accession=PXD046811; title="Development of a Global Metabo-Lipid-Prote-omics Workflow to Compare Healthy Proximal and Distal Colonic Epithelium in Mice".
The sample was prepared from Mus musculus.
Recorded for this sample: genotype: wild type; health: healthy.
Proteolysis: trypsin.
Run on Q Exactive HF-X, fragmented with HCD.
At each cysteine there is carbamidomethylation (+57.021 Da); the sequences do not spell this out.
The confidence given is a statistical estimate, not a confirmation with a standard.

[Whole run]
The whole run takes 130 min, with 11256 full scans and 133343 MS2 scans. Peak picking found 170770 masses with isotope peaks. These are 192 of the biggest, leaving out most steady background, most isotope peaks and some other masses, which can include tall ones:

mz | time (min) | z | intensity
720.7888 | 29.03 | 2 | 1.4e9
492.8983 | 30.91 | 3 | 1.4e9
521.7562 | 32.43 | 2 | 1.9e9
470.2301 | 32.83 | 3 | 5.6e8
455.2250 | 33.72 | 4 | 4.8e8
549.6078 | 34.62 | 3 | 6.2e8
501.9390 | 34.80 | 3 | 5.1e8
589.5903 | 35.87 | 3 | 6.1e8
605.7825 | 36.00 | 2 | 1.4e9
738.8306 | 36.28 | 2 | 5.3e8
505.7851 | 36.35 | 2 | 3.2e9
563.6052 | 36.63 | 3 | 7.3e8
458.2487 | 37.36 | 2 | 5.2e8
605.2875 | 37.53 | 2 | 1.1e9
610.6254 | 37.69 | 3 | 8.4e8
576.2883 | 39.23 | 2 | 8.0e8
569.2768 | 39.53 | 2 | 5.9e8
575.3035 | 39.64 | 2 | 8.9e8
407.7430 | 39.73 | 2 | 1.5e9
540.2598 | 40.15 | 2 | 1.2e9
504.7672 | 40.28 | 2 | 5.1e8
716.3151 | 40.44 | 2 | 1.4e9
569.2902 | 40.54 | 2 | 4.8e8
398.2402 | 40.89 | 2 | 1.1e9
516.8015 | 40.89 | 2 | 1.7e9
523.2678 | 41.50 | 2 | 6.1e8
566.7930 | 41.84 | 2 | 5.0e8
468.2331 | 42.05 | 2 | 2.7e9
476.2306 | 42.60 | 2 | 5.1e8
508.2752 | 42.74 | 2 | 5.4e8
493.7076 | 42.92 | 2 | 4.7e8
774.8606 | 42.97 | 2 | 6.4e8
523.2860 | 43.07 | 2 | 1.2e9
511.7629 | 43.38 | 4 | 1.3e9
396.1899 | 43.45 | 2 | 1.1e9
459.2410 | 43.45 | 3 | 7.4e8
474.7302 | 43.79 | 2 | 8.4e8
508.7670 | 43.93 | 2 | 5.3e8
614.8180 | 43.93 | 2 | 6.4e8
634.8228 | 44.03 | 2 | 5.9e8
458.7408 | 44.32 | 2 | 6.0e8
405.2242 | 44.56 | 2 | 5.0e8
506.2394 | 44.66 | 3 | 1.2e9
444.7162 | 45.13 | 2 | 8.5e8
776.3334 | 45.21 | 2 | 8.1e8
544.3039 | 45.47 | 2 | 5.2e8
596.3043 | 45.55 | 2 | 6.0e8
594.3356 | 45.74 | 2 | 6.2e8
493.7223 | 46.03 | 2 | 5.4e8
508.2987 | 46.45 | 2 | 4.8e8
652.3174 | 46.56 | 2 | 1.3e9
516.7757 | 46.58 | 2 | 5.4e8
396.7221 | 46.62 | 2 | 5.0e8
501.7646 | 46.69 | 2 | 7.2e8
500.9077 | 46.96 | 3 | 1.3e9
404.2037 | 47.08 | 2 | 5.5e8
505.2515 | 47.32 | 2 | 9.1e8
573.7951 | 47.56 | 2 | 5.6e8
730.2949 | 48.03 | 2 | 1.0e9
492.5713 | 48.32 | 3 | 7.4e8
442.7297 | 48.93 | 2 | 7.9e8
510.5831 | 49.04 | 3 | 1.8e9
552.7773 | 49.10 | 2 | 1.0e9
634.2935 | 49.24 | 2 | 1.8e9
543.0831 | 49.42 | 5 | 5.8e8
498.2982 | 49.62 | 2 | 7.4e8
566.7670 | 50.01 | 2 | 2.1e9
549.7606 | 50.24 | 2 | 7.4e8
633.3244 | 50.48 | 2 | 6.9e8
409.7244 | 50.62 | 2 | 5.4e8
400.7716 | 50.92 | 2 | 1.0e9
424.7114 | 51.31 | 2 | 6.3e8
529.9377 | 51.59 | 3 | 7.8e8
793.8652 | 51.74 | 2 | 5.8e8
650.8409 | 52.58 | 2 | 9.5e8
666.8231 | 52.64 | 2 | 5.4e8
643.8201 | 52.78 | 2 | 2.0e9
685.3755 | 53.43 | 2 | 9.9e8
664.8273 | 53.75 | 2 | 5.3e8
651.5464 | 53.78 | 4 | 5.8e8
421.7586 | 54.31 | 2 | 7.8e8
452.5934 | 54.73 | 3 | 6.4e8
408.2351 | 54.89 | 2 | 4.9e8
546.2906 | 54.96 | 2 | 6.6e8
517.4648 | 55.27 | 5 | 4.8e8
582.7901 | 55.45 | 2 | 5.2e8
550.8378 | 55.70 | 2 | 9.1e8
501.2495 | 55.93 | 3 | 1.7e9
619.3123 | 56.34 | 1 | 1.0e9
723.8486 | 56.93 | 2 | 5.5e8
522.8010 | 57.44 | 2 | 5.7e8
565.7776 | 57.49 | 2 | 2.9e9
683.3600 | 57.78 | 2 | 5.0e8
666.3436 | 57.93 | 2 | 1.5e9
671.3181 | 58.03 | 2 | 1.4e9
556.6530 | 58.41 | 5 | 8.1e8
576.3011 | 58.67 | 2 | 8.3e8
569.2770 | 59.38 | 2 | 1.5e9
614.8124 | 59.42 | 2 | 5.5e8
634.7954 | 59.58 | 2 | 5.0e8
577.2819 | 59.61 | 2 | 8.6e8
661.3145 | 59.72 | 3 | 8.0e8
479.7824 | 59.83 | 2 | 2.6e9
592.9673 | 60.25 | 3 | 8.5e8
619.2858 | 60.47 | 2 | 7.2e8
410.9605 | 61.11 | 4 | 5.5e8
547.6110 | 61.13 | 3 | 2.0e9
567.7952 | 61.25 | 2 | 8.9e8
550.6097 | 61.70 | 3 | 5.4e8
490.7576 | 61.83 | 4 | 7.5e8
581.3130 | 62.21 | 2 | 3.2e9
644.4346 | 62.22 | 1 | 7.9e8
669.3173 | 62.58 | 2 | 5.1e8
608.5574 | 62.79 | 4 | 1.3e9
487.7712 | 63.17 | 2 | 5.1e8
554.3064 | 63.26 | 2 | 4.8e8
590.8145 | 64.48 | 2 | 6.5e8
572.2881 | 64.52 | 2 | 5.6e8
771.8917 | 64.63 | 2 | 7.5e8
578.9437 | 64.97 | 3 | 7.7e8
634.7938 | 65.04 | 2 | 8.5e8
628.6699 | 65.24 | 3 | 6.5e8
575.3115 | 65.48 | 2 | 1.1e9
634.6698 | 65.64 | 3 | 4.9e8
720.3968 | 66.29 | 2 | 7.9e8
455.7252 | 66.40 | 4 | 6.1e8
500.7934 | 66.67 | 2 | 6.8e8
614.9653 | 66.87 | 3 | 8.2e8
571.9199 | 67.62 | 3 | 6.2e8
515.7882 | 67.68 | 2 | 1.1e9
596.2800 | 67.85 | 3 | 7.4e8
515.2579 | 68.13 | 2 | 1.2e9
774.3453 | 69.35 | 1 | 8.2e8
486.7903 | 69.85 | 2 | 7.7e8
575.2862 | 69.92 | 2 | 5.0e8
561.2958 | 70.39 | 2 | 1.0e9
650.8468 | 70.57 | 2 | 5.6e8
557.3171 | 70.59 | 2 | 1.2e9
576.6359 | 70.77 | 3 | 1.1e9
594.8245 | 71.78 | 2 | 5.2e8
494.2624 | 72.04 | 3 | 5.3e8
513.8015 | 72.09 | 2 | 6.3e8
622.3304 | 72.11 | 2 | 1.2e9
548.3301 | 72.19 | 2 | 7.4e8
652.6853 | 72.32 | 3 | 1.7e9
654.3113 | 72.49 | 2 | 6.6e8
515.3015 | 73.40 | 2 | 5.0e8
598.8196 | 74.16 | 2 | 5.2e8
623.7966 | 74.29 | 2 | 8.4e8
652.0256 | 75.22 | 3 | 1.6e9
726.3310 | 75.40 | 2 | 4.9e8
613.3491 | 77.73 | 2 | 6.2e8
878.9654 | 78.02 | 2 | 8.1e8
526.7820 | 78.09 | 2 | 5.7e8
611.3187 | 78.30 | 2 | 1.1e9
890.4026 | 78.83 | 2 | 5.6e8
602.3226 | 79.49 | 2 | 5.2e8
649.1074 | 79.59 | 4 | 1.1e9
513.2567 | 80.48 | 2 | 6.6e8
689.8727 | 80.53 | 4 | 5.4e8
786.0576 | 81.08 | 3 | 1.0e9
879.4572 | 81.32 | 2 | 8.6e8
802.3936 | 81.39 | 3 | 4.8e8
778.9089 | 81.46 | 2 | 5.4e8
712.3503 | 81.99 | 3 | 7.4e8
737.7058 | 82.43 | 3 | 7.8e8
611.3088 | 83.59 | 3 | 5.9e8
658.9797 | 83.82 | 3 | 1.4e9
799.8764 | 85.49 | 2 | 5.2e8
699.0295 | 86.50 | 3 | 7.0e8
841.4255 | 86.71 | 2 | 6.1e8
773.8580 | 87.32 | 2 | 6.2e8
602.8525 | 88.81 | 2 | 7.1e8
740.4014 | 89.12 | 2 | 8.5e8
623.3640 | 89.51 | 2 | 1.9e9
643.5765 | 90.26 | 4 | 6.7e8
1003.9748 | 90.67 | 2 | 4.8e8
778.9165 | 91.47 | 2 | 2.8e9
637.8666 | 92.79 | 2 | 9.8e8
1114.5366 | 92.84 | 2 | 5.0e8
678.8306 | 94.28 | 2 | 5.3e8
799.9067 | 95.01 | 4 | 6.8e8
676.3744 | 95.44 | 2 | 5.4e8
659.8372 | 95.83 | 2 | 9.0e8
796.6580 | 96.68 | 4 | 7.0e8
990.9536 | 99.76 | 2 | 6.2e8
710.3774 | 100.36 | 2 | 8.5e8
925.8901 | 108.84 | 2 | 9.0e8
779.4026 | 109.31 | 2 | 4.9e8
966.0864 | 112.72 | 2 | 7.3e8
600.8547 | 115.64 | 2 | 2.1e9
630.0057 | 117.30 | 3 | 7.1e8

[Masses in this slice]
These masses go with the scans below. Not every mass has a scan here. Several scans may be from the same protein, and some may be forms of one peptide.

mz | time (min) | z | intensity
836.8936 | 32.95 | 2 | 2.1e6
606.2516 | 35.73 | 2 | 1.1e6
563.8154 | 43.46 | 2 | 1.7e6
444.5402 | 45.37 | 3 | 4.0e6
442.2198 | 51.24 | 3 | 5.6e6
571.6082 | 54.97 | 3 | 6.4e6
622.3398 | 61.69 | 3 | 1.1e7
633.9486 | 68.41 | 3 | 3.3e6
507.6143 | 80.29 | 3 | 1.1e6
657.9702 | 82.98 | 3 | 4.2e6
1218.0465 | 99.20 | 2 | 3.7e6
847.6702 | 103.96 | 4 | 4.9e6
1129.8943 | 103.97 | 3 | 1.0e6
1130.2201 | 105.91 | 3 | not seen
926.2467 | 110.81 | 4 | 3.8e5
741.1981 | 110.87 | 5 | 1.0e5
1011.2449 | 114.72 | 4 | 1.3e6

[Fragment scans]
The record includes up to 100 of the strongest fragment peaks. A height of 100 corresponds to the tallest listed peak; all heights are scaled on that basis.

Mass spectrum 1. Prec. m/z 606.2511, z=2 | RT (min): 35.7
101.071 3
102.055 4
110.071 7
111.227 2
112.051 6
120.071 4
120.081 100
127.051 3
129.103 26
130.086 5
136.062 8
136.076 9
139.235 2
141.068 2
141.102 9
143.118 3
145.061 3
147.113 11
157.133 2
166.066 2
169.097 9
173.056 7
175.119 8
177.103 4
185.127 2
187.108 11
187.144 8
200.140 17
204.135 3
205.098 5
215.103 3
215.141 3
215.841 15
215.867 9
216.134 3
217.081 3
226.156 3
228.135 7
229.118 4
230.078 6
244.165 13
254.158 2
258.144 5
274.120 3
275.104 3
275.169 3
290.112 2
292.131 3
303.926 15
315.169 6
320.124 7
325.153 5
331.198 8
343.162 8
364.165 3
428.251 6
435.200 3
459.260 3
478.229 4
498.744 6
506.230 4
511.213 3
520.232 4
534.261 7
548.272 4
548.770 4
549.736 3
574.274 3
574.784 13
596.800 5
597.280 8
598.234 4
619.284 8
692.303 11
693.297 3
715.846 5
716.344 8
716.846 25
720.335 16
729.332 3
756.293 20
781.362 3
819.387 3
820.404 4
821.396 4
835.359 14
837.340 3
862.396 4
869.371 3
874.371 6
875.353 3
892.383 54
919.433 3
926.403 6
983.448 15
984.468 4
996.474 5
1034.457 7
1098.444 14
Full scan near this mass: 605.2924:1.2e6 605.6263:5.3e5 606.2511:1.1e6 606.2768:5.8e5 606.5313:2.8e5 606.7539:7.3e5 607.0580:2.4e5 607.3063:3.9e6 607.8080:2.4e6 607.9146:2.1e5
Sequence: DGFGDTCQSPK
Probability correct: 0.90
Assignments: Q immonium 101.071, F immonium 120.081, y1-H2O 129.103, y1-NH3 130.086, a2 145.061, y1 147.113, b2 173.056, y2-H2O 226.156, y2 244.165, a3 292.131, b3 320.124, y3 331.198, y4 459.260, y9^2 520.232, y5 619.284, y6 720.335, y7 835.359, y8-H2O 874.371, y8-NH3 875.353, y8 892.383

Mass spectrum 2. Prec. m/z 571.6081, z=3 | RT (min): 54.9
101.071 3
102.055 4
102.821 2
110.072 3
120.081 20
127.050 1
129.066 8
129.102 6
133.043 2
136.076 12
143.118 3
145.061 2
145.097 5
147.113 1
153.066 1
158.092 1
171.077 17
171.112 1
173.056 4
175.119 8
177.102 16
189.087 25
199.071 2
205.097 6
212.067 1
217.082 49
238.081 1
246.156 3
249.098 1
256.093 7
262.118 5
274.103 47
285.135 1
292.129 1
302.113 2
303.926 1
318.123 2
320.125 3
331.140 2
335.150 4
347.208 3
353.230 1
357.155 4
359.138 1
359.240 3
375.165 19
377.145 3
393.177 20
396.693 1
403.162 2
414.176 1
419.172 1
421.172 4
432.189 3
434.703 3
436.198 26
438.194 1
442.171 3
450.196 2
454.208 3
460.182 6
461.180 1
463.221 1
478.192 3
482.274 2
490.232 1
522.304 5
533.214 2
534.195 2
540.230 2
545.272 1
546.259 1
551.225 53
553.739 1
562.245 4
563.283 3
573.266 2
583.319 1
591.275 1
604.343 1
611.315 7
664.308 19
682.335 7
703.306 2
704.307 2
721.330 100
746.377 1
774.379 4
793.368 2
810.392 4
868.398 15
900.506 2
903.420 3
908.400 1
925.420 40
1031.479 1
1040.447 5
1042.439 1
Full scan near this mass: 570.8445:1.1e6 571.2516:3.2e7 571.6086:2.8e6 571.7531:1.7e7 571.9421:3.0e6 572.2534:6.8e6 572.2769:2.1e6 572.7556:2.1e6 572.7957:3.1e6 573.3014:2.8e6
Sequence: RPVEEYEQCYLAR
Probability correct: 0.99
Assignments: Q immonium 101.071, E immonium 102.055, C(cam) immonium 133.043, Y immonium 136.076, y1-NH3 158.092, y1 175.119, y2 246.156, b3 353.230, y3 359.240, b4 482.274, y4 522.304, a5 583.319, b5 611.315, y5 682.335, y11-H2O^2 721.330, b6 774.379, y6-NH3 793.368, y6 810.392, b7 903.420, b8 1031.479
Probable second peptide in the scan: TDGFGIDTCR (2+, m/z 571.25): b2 217.082, b3 274.103, y2 335.150, b4 421.172, y3 436.198, b5 478.192, y4 551.225, b6 591.275, y5 664.308, y7 868.398, y8 925.420, y9 1040.447

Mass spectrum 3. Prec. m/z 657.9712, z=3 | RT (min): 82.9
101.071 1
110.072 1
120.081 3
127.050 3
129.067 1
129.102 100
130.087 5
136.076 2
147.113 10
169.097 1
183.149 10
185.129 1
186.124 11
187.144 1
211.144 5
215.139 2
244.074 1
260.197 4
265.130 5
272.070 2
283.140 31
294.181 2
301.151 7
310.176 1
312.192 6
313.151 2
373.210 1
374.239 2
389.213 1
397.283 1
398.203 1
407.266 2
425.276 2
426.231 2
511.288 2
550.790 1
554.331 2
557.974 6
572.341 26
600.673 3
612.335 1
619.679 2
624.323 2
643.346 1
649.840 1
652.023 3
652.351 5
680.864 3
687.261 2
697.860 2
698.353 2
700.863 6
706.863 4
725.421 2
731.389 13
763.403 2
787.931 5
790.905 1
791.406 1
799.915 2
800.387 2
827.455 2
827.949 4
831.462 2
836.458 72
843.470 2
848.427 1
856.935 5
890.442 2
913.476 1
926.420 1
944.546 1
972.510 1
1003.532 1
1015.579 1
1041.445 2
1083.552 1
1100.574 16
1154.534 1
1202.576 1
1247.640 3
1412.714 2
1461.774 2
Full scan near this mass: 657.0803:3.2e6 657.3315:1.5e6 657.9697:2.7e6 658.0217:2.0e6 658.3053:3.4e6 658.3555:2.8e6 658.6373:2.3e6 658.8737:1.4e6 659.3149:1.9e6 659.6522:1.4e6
Sequence: QCLSSELLDACTFHKY
Probability correct: 0.90
Assignments: a1 101.071, H immonium 110.072, F immonium 120.081, Y immonium 136.076, b2-NH3 272.070, y2 310.176, y7 926.420, y8 1041.445, y9 1154.534
Probable second peptide in the scan: TSIAIDTIINQK (2+, m/z 658.88): y1 147.113, b4 373.210, y3 389.213, y7 831.462, y8 944.546, y9 1015.579

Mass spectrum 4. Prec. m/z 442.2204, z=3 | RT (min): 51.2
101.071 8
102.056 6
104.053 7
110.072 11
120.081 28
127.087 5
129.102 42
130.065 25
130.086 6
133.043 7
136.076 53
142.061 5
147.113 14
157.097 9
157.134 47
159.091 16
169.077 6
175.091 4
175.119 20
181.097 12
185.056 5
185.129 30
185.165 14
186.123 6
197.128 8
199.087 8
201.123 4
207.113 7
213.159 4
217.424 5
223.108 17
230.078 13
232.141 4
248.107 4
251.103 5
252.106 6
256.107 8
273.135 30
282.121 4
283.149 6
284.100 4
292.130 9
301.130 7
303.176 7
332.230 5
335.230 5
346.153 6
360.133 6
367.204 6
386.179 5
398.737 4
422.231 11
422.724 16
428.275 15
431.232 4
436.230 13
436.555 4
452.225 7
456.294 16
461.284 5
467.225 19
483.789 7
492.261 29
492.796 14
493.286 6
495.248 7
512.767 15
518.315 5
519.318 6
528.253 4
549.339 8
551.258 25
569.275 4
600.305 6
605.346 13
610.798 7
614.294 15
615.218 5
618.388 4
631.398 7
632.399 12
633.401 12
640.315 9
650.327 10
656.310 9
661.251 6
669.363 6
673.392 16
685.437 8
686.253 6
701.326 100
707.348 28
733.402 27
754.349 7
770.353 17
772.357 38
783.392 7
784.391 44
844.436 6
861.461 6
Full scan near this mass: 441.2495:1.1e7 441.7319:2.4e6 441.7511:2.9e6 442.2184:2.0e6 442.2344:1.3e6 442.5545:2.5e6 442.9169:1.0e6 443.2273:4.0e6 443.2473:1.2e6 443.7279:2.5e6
Sequence: NWYQGAICGKK
Probability correct: 0.99
Assignments: Q immonium 101.071, y1-H2O 129.102, y1-NH3 130.086, C(cam) immonium 133.043, Y immonium 136.076, y1 147.113, W immonium 159.091, a2 273.135, b2-NH3 284.100, b2 301.130, y5^2 303.176, y3 332.230, internal-CGK 346.153, y7^2 367.204, y8-NH3^2 422.724, y8^2 431.232, y4 492.261, y9^2 512.767, y5 605.346, y7 733.402, y8-NH3 844.436, y8 861.461

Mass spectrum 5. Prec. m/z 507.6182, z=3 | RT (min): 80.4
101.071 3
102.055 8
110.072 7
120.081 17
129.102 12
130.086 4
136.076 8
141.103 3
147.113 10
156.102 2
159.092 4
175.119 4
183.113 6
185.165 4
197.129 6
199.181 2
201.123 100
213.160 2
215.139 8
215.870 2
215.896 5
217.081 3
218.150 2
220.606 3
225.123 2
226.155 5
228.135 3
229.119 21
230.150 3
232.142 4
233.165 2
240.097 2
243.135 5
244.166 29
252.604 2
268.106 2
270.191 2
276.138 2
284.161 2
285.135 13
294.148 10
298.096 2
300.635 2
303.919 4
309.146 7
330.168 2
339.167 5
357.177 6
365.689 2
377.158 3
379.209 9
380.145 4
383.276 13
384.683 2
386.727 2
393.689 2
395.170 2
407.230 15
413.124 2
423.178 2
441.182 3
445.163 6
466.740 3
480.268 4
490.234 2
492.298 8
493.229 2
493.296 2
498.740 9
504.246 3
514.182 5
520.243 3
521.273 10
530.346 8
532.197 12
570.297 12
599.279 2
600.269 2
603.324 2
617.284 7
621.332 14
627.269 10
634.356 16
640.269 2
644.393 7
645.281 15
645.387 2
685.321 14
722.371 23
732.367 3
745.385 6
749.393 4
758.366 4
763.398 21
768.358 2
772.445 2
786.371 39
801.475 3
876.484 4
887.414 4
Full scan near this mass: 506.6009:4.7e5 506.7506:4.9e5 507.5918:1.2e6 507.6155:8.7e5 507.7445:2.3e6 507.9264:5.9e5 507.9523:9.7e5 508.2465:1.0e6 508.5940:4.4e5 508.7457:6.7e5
Sequence: RILFNQQELFGR
Probability correct: 0.90
Assignments: Q immonium 101.071, E immonium 102.055, F immonium 120.081, y1 175.119, y2 232.142, b2 270.191, y3 379.209, b3 383.276, b6^2 386.727, y4 492.298, b4 530.346, y5-H2O 603.324, y5 621.332, b5 644.393, y6-NH3 732.367, y6 749.393, b6 772.445
Probable second peptide in the scan: FHCSLLELNYPK (3+, m/z 507.59): y1 147.113, y2 244.166, b2 285.135, y3 407.230, b3 445.163, y4 521.273, b4 532.197, y5 634.356, b5 645.281, b6 758.366, y6 763.398, y7 876.484, b7 887.414

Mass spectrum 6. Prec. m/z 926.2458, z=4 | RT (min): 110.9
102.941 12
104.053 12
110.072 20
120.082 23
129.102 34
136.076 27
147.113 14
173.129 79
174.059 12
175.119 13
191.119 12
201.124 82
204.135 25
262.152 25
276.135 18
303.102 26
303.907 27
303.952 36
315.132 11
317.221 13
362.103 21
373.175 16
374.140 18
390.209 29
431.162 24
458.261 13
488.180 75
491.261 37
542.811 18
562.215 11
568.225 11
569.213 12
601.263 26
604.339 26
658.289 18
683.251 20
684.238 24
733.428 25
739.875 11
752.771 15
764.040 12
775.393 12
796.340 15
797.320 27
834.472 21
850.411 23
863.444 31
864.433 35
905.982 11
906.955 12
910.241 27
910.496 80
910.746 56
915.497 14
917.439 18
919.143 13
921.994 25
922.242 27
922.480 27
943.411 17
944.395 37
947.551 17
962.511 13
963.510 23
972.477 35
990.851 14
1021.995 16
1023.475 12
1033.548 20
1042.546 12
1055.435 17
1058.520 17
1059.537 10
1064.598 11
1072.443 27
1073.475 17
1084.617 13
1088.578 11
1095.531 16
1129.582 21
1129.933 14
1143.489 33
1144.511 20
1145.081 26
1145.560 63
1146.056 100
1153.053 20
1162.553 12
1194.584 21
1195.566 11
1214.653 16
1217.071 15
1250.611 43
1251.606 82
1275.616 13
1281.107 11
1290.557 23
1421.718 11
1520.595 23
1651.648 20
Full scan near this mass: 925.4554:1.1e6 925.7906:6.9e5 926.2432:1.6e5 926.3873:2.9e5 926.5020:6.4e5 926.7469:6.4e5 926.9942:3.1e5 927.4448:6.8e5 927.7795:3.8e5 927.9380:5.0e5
Sequence: GM(ox)TSEERELLIGDKNALQNIILYHLTPGVYIGK
Probability correct: 0.90
Assignments: M immonium 104.053, H immonium 110.072, y1-H2O 129.102, Y immonium 136.076, y1 147.113, y2 204.135, y3 317.221, y10^2 542.811, y7 733.428, y8 834.472, precursor-CH4SO^4 910.241, precursor-CH4SO^4 isotope 910.496, precursor-CH4SO^4 2nd isotope 910.746, b24^3 919.143, precursor-NH3^4 921.994, precursor-NH3^4 isotope 922.242, y9 947.551, b19^2 1058.520, y10 1084.617, b10 1162.553, b11 1275.616
Probable second peptide in the scan: TVMDDFAQFLDTCCK (2+, m/z 925.89): b2 201.124, b5 562.215, y4 568.225, y5 683.251, y6 796.340

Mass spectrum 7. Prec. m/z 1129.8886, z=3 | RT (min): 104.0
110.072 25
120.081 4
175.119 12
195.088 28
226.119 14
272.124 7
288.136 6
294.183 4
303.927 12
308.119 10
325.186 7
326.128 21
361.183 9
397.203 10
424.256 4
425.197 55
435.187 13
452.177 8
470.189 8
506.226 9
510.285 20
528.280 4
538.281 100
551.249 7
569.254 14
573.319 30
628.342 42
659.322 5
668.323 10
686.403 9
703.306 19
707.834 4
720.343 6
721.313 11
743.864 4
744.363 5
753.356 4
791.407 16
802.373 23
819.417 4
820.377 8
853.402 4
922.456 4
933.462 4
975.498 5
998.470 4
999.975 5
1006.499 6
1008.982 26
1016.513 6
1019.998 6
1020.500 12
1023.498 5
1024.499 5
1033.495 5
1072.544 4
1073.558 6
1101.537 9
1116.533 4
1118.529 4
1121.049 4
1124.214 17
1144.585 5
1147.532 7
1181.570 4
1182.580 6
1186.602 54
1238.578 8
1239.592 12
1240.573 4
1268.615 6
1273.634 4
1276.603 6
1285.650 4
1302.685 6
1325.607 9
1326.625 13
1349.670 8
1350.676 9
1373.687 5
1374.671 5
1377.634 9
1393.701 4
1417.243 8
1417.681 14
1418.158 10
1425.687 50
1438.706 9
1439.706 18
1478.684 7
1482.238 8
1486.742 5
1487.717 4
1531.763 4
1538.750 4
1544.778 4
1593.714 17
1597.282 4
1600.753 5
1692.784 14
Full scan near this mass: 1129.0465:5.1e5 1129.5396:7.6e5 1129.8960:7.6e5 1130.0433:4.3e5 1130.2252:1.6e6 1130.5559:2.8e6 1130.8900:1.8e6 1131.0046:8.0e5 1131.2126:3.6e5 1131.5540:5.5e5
Sequence: HGMVIPSMYNNLGLFINHYPNGVVTVNCAR
Probability correct: 0.99
Assignments: H immonium 110.072, F immonium 120.081, y1 175.119, b2 195.088, internal-GMV 288.136, b3-H2O 308.119, b3 326.128, a4 397.203, b4 425.197, a5 510.285, b5 538.281, y6-NH3 703.306, b13^2 707.834, y6 720.343, y13^2 743.864, y13^2 isotope 744.363, y7-NH3 802.373, y7 819.417, b8 853.402, y16-NH3^2 922.456, y9 975.498, b9-H2O 998.470, b18^2 1019.998, b18^2 isotope 1020.500, y19^2 1072.544, b19^2 1101.537, y20-NH3^2 1121.049, precursor-NH3^3 1124.214, y11 1186.602, b23-NH3^2 1276.603, y12 1349.670, y12 isotope 1350.676, y25^2 1425.687, y26^2 1482.238, y13 1486.742, y27^2 1531.763, y28^2 1597.282, y14 1600.753
Probable second peptide in the scan: LSLQNCGLTEAGCGILPGMLR (2+, m/z 1130.57): y5 573.319, y6 686.403, y10 1073.558, b10 1116.533, y12 1273.634

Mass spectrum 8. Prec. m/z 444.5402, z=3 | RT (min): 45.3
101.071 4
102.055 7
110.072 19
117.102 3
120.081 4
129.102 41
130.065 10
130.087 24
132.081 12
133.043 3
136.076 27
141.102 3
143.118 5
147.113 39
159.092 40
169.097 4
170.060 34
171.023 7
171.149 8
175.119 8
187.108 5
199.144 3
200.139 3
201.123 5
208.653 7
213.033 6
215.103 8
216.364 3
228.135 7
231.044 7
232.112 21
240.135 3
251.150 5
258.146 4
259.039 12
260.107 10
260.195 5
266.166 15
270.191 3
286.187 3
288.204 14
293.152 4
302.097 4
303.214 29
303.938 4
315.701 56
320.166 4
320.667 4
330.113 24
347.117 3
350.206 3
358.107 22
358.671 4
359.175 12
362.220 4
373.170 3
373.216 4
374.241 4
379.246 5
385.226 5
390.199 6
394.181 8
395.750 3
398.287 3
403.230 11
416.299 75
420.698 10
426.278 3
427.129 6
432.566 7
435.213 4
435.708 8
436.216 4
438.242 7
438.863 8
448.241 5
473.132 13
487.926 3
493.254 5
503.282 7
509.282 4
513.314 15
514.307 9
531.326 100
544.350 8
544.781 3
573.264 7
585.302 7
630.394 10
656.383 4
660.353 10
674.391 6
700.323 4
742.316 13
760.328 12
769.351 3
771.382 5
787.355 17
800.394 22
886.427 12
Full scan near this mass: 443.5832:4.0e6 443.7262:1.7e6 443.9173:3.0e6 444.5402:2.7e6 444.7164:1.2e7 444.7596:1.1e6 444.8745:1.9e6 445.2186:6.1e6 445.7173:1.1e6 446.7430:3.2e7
Sequence: WCVVSDHEATK
Probability correct: 0.99
Assignments: E immonium 102.055, H immonium 110.072, y1-H2O 129.102, y1-NH3 130.087, C(cam) immonium 133.043, y1 147.113, W immonium 159.092, y5^2 293.152, b2 347.117, y7^2 394.181, precursor-NH3^3 438.863, y4 448.241, y9^2 493.254, y10^2 573.264, y5 585.302, y6 700.323, y7-H2O 769.351, y7 787.355, y8 886.427

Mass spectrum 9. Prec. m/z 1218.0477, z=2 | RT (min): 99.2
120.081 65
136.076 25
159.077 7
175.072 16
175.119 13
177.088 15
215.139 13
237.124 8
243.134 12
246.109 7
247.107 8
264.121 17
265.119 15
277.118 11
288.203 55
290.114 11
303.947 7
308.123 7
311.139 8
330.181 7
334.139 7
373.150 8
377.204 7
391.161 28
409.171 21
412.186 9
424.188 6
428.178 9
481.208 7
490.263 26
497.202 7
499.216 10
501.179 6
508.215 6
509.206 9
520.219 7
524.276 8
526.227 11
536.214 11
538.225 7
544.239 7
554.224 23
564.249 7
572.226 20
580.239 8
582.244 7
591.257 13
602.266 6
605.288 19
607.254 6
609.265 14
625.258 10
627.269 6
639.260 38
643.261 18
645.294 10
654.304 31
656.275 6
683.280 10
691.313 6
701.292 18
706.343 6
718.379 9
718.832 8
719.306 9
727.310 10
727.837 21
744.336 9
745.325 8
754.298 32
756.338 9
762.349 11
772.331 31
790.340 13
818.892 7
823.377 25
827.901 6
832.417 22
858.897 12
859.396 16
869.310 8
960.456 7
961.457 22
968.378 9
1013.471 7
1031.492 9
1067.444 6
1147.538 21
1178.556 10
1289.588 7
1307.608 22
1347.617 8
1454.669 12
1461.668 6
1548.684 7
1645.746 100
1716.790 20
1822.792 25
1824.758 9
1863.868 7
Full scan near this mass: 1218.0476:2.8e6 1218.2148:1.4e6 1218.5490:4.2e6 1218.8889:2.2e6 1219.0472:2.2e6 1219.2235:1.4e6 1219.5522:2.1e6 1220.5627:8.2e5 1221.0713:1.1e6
Sequence: GSYTYFAPSNEAWENLDSDIR
Probability correct: 0.99
Assignments: F immonium 120.081, Y immonium 136.076, y1 175.119, internal-YT-CO 237.124, internal-YT-H2O 247.107, internal-YT 265.119, y2 288.203, b3-H2O 290.114, b3 308.123, internal-YF 311.139, b4-H2O 391.161, b4 409.171, internal-TYF 412.186, internal-PSNE 428.178, y4 490.263, internal-PSNEA 499.216, b5-H2O 554.224, y5 605.288, a6 691.313, b6-H2O 701.292, y6 718.379, b6 719.306, a7 762.349, b7-H2O 772.331, b7 790.340, y14^2 823.377, y7 832.417, y15^2 858.897, y15^2 isotope 859.396, y8 961.457, y9 1147.538, y11 1347.617, y12 1461.668, y13 1548.684, y14 1645.746, y15 1716.790, y16 1863.868

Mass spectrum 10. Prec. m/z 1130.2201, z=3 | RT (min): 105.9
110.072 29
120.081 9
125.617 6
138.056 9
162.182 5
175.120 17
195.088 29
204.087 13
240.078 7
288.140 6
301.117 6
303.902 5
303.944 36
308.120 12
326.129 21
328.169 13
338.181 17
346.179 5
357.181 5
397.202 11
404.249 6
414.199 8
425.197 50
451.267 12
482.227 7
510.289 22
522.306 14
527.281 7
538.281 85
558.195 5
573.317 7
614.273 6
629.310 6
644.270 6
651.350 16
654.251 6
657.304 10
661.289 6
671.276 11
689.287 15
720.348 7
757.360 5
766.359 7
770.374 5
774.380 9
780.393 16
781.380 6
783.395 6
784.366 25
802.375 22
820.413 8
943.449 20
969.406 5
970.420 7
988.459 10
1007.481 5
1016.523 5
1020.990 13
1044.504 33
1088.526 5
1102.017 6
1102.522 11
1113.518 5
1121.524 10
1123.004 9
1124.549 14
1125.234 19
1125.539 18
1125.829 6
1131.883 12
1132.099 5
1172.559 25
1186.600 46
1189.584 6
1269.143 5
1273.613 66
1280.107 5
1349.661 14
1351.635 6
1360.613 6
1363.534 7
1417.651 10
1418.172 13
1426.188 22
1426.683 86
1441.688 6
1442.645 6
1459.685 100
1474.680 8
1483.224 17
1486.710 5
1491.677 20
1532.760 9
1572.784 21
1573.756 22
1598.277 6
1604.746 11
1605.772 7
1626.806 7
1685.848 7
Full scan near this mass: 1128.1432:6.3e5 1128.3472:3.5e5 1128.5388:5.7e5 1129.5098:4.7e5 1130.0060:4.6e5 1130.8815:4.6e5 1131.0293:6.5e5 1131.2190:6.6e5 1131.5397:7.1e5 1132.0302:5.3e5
Sequence: HGMVIPSMYNNLGLFIN(deam)HYPNGVVTVNCAR
Probability correct: 0.40
Close rivals: HGMVIPSMYNN(deam)LGLFINHYPNGVVTVNCAR - 0.25; HGMVIPSMYN(deam)NLGLFINHYPNGVVTVNCAR - 0.20; something else - 0.15
Positional isomers that this scan does not fully resolve.
Assignments, assuming the first: H immonium 110.072, F immonium 120.081, y1 175.120, b2 195.088, internal-GMV 288.140, b3-H2O 308.120, b3 326.129, a4 397.202, b4 425.197, a5 510.289, b5 538.281, b11-NH3^2 614.273, y6 720.348, b17-NH3^2 943.449, b19^2 1102.017, b19^2 isotope 1102.522, precursor-NH3^3 1124.549, y11 1186.600, y12 1349.661, y25^2 1426.188, b26-NH3^2 1426.683, b27-H2O^2 1483.224, y13 1486.710

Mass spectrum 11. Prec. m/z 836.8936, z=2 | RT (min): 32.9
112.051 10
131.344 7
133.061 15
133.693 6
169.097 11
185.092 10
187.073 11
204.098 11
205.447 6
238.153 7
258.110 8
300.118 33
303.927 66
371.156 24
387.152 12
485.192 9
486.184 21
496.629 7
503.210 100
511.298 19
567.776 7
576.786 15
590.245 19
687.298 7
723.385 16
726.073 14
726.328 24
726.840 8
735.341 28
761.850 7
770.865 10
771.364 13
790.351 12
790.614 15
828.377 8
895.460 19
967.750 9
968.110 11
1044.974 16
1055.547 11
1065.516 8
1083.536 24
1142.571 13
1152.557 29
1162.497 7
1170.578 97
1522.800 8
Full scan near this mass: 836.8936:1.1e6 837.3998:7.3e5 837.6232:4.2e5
Sequence: APVSRPDATSTSPSDAN
Probability correct: 0.99
Assignments: y1 133.061, b2 169.097, internal-SP 185.092, y2-NH3 187.073, y2 204.098, internal-PSD 300.118, internal-PSDA 371.156, internal-SPSD 387.152, y5-H2O 485.192, y5-NH3 486.184, y5 503.210, b5 511.298, b12-H2O^2 576.786, y6 590.245, b7 723.385, b15-H2O^2 726.328, b15-NH3^2 726.840, b15^2 735.341, b16-H2O^2 761.850, b16^2 770.865, b16^2 isotope 771.364, precursor-NH3^2 828.377, b9 895.460, a11 1055.547, b11-H2O 1065.516, b11 1083.536, b12-H2O 1152.557, y12 1162.497, b12 1170.578

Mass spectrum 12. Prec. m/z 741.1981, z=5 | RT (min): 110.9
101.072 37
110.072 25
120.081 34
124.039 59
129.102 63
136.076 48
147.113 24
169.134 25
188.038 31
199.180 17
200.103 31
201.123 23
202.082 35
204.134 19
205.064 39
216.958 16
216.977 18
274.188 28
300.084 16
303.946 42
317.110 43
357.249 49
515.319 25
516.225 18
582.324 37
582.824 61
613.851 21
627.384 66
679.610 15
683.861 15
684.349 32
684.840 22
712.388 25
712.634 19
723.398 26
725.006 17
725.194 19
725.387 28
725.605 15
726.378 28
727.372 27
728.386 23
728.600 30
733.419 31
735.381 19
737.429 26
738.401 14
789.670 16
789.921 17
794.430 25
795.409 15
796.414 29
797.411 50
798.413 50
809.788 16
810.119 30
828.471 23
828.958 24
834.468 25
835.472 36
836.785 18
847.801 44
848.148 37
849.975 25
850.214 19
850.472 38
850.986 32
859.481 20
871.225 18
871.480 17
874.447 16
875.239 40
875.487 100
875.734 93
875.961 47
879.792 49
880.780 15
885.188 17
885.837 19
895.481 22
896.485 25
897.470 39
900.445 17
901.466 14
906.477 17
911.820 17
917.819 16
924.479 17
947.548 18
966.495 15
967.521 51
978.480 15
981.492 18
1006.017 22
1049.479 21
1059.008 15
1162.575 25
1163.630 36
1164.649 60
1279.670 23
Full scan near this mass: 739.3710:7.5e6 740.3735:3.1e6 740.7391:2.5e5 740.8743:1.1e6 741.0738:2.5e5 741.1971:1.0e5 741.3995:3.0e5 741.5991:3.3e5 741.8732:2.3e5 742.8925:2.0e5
The same neutral mass as scan 6, at another charge and at about the same time. Recurring here: that scan's y1, y2, y7, y8 and y9.
Sequence: GM(ox)TSEERELLIGDKNALQNIILYHLTPGVYIGK
Probability correct: 0.90
Assignments: Q immonium 101.072, H immonium 110.072, y1-H2O 129.102, Y immonium 136.076, y1 147.113, y2 204.134, b2 205.064, b9-H2O^2 516.225, y7 733.419, y13^2 737.429, y22^3 809.788, y22^3 isotope 810.119, y8 834.468, y15^2 850.986, y24^3 885.188, y9 947.548

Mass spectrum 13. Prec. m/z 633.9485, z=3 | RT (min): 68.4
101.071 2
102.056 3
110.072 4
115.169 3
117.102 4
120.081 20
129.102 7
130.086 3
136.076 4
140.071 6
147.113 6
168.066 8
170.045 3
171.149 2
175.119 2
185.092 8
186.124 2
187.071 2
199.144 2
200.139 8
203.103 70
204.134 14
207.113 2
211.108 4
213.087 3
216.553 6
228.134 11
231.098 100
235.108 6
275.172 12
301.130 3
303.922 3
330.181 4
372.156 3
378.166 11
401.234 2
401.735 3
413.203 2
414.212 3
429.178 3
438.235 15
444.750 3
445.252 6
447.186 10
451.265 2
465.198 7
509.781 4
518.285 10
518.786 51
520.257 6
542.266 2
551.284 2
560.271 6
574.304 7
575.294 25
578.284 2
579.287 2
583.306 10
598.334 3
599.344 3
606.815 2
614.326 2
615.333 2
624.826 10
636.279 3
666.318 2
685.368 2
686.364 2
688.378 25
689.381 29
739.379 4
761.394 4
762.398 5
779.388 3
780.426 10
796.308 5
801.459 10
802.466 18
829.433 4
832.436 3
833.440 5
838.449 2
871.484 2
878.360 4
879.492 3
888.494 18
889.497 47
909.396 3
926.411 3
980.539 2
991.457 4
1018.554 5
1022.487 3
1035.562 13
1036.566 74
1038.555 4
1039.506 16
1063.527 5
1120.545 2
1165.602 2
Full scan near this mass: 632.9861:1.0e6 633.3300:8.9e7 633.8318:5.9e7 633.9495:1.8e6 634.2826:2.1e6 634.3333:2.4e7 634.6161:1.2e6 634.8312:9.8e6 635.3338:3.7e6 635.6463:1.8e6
Sequence: ADRDQYELLCMDNTR
Probability correct: 0.90
Assignments: Q immonium 101.071, E immonium 102.056, Y immonium 136.076, y1 175.119, b2 187.071, y5 636.279, y6 796.308, b7 878.360, y7 909.396, b8 991.457, y8 1022.487

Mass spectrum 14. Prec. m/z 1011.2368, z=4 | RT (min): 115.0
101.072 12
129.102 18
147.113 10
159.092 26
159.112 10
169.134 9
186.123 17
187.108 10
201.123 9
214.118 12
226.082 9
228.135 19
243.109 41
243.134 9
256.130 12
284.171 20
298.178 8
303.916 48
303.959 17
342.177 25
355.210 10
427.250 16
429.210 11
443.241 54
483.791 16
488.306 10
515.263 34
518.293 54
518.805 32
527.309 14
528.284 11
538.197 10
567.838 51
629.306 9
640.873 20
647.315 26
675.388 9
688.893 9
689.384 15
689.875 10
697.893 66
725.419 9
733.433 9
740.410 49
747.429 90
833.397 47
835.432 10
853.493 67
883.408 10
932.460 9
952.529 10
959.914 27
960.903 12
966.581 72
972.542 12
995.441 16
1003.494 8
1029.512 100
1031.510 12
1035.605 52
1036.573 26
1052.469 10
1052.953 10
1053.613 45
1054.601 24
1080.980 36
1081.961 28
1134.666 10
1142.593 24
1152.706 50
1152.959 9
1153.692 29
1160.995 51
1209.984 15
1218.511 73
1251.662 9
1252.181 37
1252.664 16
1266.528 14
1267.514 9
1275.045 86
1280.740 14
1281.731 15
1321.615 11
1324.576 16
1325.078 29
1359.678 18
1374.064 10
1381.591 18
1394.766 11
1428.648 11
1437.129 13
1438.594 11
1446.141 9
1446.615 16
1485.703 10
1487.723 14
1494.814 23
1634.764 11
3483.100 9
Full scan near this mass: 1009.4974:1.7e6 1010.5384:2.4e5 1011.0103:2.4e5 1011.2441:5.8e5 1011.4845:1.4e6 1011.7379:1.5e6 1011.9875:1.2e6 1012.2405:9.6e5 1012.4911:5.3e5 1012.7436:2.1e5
Sequence: KGAWPSILLSVQNVIDCGNAGSCEGGNDLPVWEYAHK
Probability correct: 0.99
Assignments: Q immonium 101.072, y1-H2O 129.102, y1 147.113, W immonium 159.092, internal-SV-CO 159.112, b2 186.123, internal-SV 187.108, internal-SI 201.123, internal-NV 214.118, internal-VQ 228.135, internal-QN 243.109, y2 284.171, internal-PSI 298.178, internal-VQN 342.177, y3 355.210, b8^2 427.250, internal-SVQN 429.210, b4 443.241, b9^2 483.791, y8^2 515.263, b10-H2O^2 518.293, b10^2 527.309, b11-H2O^2 567.838, y10^2 629.306, b12^2 640.873, y5 647.315, b13-H2O^2 688.893, b13-NH3^2 689.384, b13^2 697.893, b7 740.410, b14^2 747.429, y6 833.397, b8 853.493, y7 932.460, y17^2 959.914, b9 966.581, y18^2 995.441, y8 1029.512, b10-H2O 1035.605, b10-NH3 1036.573, y19^2 1052.469, b10 1053.613, y20^2 1080.980, b11-H2O 1134.666, y9 1142.593, y21^2 1160.995, y22-NH3^2 1209.984, y22^2 1218.511, y23-NH3^2 1266.528, y23^2 1275.045, b12 1280.740, y24^2 1324.576, y24^2 isotope 1325.078, y25^2 1381.591, b13 1394.766, y26-NH3^2 1437.129, y13 1485.703

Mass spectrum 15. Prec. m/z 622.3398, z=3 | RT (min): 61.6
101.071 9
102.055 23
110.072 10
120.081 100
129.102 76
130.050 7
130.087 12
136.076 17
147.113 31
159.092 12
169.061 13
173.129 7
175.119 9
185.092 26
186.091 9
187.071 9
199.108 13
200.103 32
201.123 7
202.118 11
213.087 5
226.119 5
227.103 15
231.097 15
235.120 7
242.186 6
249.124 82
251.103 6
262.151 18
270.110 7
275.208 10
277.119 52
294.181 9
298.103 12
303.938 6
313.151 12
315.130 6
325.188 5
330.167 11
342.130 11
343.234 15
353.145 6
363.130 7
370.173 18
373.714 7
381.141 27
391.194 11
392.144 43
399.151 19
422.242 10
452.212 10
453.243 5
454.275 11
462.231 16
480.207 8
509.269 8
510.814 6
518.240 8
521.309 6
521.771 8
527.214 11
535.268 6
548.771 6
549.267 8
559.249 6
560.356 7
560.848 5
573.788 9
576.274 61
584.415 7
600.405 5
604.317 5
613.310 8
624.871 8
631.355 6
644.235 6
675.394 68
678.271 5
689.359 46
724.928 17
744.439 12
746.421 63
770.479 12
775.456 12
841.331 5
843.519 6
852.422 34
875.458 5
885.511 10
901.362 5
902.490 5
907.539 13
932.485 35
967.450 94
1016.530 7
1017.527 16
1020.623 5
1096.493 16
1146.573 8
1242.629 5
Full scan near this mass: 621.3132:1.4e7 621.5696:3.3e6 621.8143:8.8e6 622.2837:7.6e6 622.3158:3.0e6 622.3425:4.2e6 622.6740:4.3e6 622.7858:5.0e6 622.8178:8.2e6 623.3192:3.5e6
Sequence: EGETVTEVIHGEPVIKK
Probability correct: 0.99
Assignments: a1 102.055, H immonium 110.072, y1-H2O 129.102, y1-NH3 130.087, y1 147.113, b2-H2O 169.061, b2 187.071, y2 275.208, b3-H2O 298.103, b4-H2O 399.151, y8^2 454.275, y9^2 510.814, y5 584.415, y11^2 624.871, y12^2 675.394, y13^2 724.928, y7 770.479, y14^2 775.456, y8 907.539, y9 1020.623
Probable second peptide in the scan: FEDYLNAESR (2+, m/z 622.28): y1 175.119, y2 262.151, b2 277.119, y3 391.194, b3 392.144, y4 462.231, y5 576.274, y6 689.359, y7 852.422, y8 967.450, y9 1096.493

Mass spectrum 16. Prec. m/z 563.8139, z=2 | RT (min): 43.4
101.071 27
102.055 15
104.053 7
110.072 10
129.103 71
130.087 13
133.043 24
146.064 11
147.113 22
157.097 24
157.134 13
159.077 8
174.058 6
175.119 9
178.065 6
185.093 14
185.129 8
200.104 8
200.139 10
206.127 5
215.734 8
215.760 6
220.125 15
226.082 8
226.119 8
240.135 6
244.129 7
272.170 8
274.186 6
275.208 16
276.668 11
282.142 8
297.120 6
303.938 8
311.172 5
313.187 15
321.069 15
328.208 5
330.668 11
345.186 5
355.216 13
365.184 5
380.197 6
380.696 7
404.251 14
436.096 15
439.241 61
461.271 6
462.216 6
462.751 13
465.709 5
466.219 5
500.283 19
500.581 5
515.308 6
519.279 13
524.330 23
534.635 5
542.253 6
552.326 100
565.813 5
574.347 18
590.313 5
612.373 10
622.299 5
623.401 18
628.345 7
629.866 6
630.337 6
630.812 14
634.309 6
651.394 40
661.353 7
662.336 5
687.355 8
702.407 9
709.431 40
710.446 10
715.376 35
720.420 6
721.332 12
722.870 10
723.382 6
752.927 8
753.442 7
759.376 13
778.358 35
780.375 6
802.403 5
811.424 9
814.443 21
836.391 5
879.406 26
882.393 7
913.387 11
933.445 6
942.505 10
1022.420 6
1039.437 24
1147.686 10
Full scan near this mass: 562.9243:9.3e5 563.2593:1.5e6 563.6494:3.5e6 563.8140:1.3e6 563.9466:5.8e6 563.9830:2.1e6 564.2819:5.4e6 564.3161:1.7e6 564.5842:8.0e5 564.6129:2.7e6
Sequence: LAQVSQPEVR
Probability correct: 0.90
Assignments: Q immonium 101.071, E immonium 102.055, a2 157.134, y1 175.119, b2 185.129, y2 274.186, b3 313.187, y8-H2O^2 462.751, y4 500.283, y5 628.345, y6 715.376, y7 814.443, y8 942.505

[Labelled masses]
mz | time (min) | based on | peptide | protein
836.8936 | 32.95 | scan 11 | APVSRPDATSTSPSDAN | Baiap2l1
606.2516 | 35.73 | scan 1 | DGFGDTCQSPK | RIKEN cDNA 2900026A02 gene (A0A1B0GR85)
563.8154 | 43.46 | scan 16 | LAQVSQPEVR | RIKEN cDNA 2900026A02 gene (A0A1B0GR85)
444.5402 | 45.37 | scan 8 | WCVVSDHEATK | Inhca
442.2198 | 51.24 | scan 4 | NWYQGAICGKK | Postn
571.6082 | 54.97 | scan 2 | RPVEEYEQCYLAR | Inhca
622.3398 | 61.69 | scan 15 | EGETVTEVIHGEPVIKK | Postn
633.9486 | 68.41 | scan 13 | ADRDQYELLCMDNTR | Inhca
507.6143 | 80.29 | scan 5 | RILFNQQELFGR | Inhca
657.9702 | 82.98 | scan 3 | QCLSSELLDACTFHKY | Inhca
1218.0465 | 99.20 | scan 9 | GSYTYFAPSNEAWENLDSDIR | Postn
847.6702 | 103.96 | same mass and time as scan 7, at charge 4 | HGMVIPSMYNNLGLFINHYPNGVVTVNCAR | Postn
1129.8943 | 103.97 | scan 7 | HGMVIPSMYNNLGLFINHYPNGVVTVNCAR | Postn
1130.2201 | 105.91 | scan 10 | HGMVIPSMYNNLGLFIN(deam)HYPNGVVTVNCAR (site uncertain) | Postn
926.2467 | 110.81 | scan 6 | GM(ox)TSEERELLIGDKNALQNIILYHLTPGVYIGK | Postn
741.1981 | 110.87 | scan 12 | GM(ox)TSEERELLIGDKNALQNIILYHLTPGVYIGK | Postn
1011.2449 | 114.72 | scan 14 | KGAWPSILLSVQNVIDCGNAGSCEGGNDLPVWEYAHK | Ctsz

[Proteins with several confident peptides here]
- Scans 1 and 16: 2 peptides of RIKEN cDNA 2900026A02 gene (2900026A02Rik, A0A1B0GR85). These scans cover residues 815-825 and 896-905 of its 1767 residues.
- Scans 2, 3, 5, 8 and 13: 5 peptides of Inhibitor of carbonic anhydrase (Inhca, Q9DBD0). These scans cover residues 27-37, 237-264, 621-632 and 685-700 of its 700 residues.
- Scans 4, 6, 7, 9, 10, 12 and 15: 5 peptides of Periostin (Postn, Q62009). These scans cover residues 64-74, 132-152, 183-212, 545-577 and 718-734 of its 838 residues.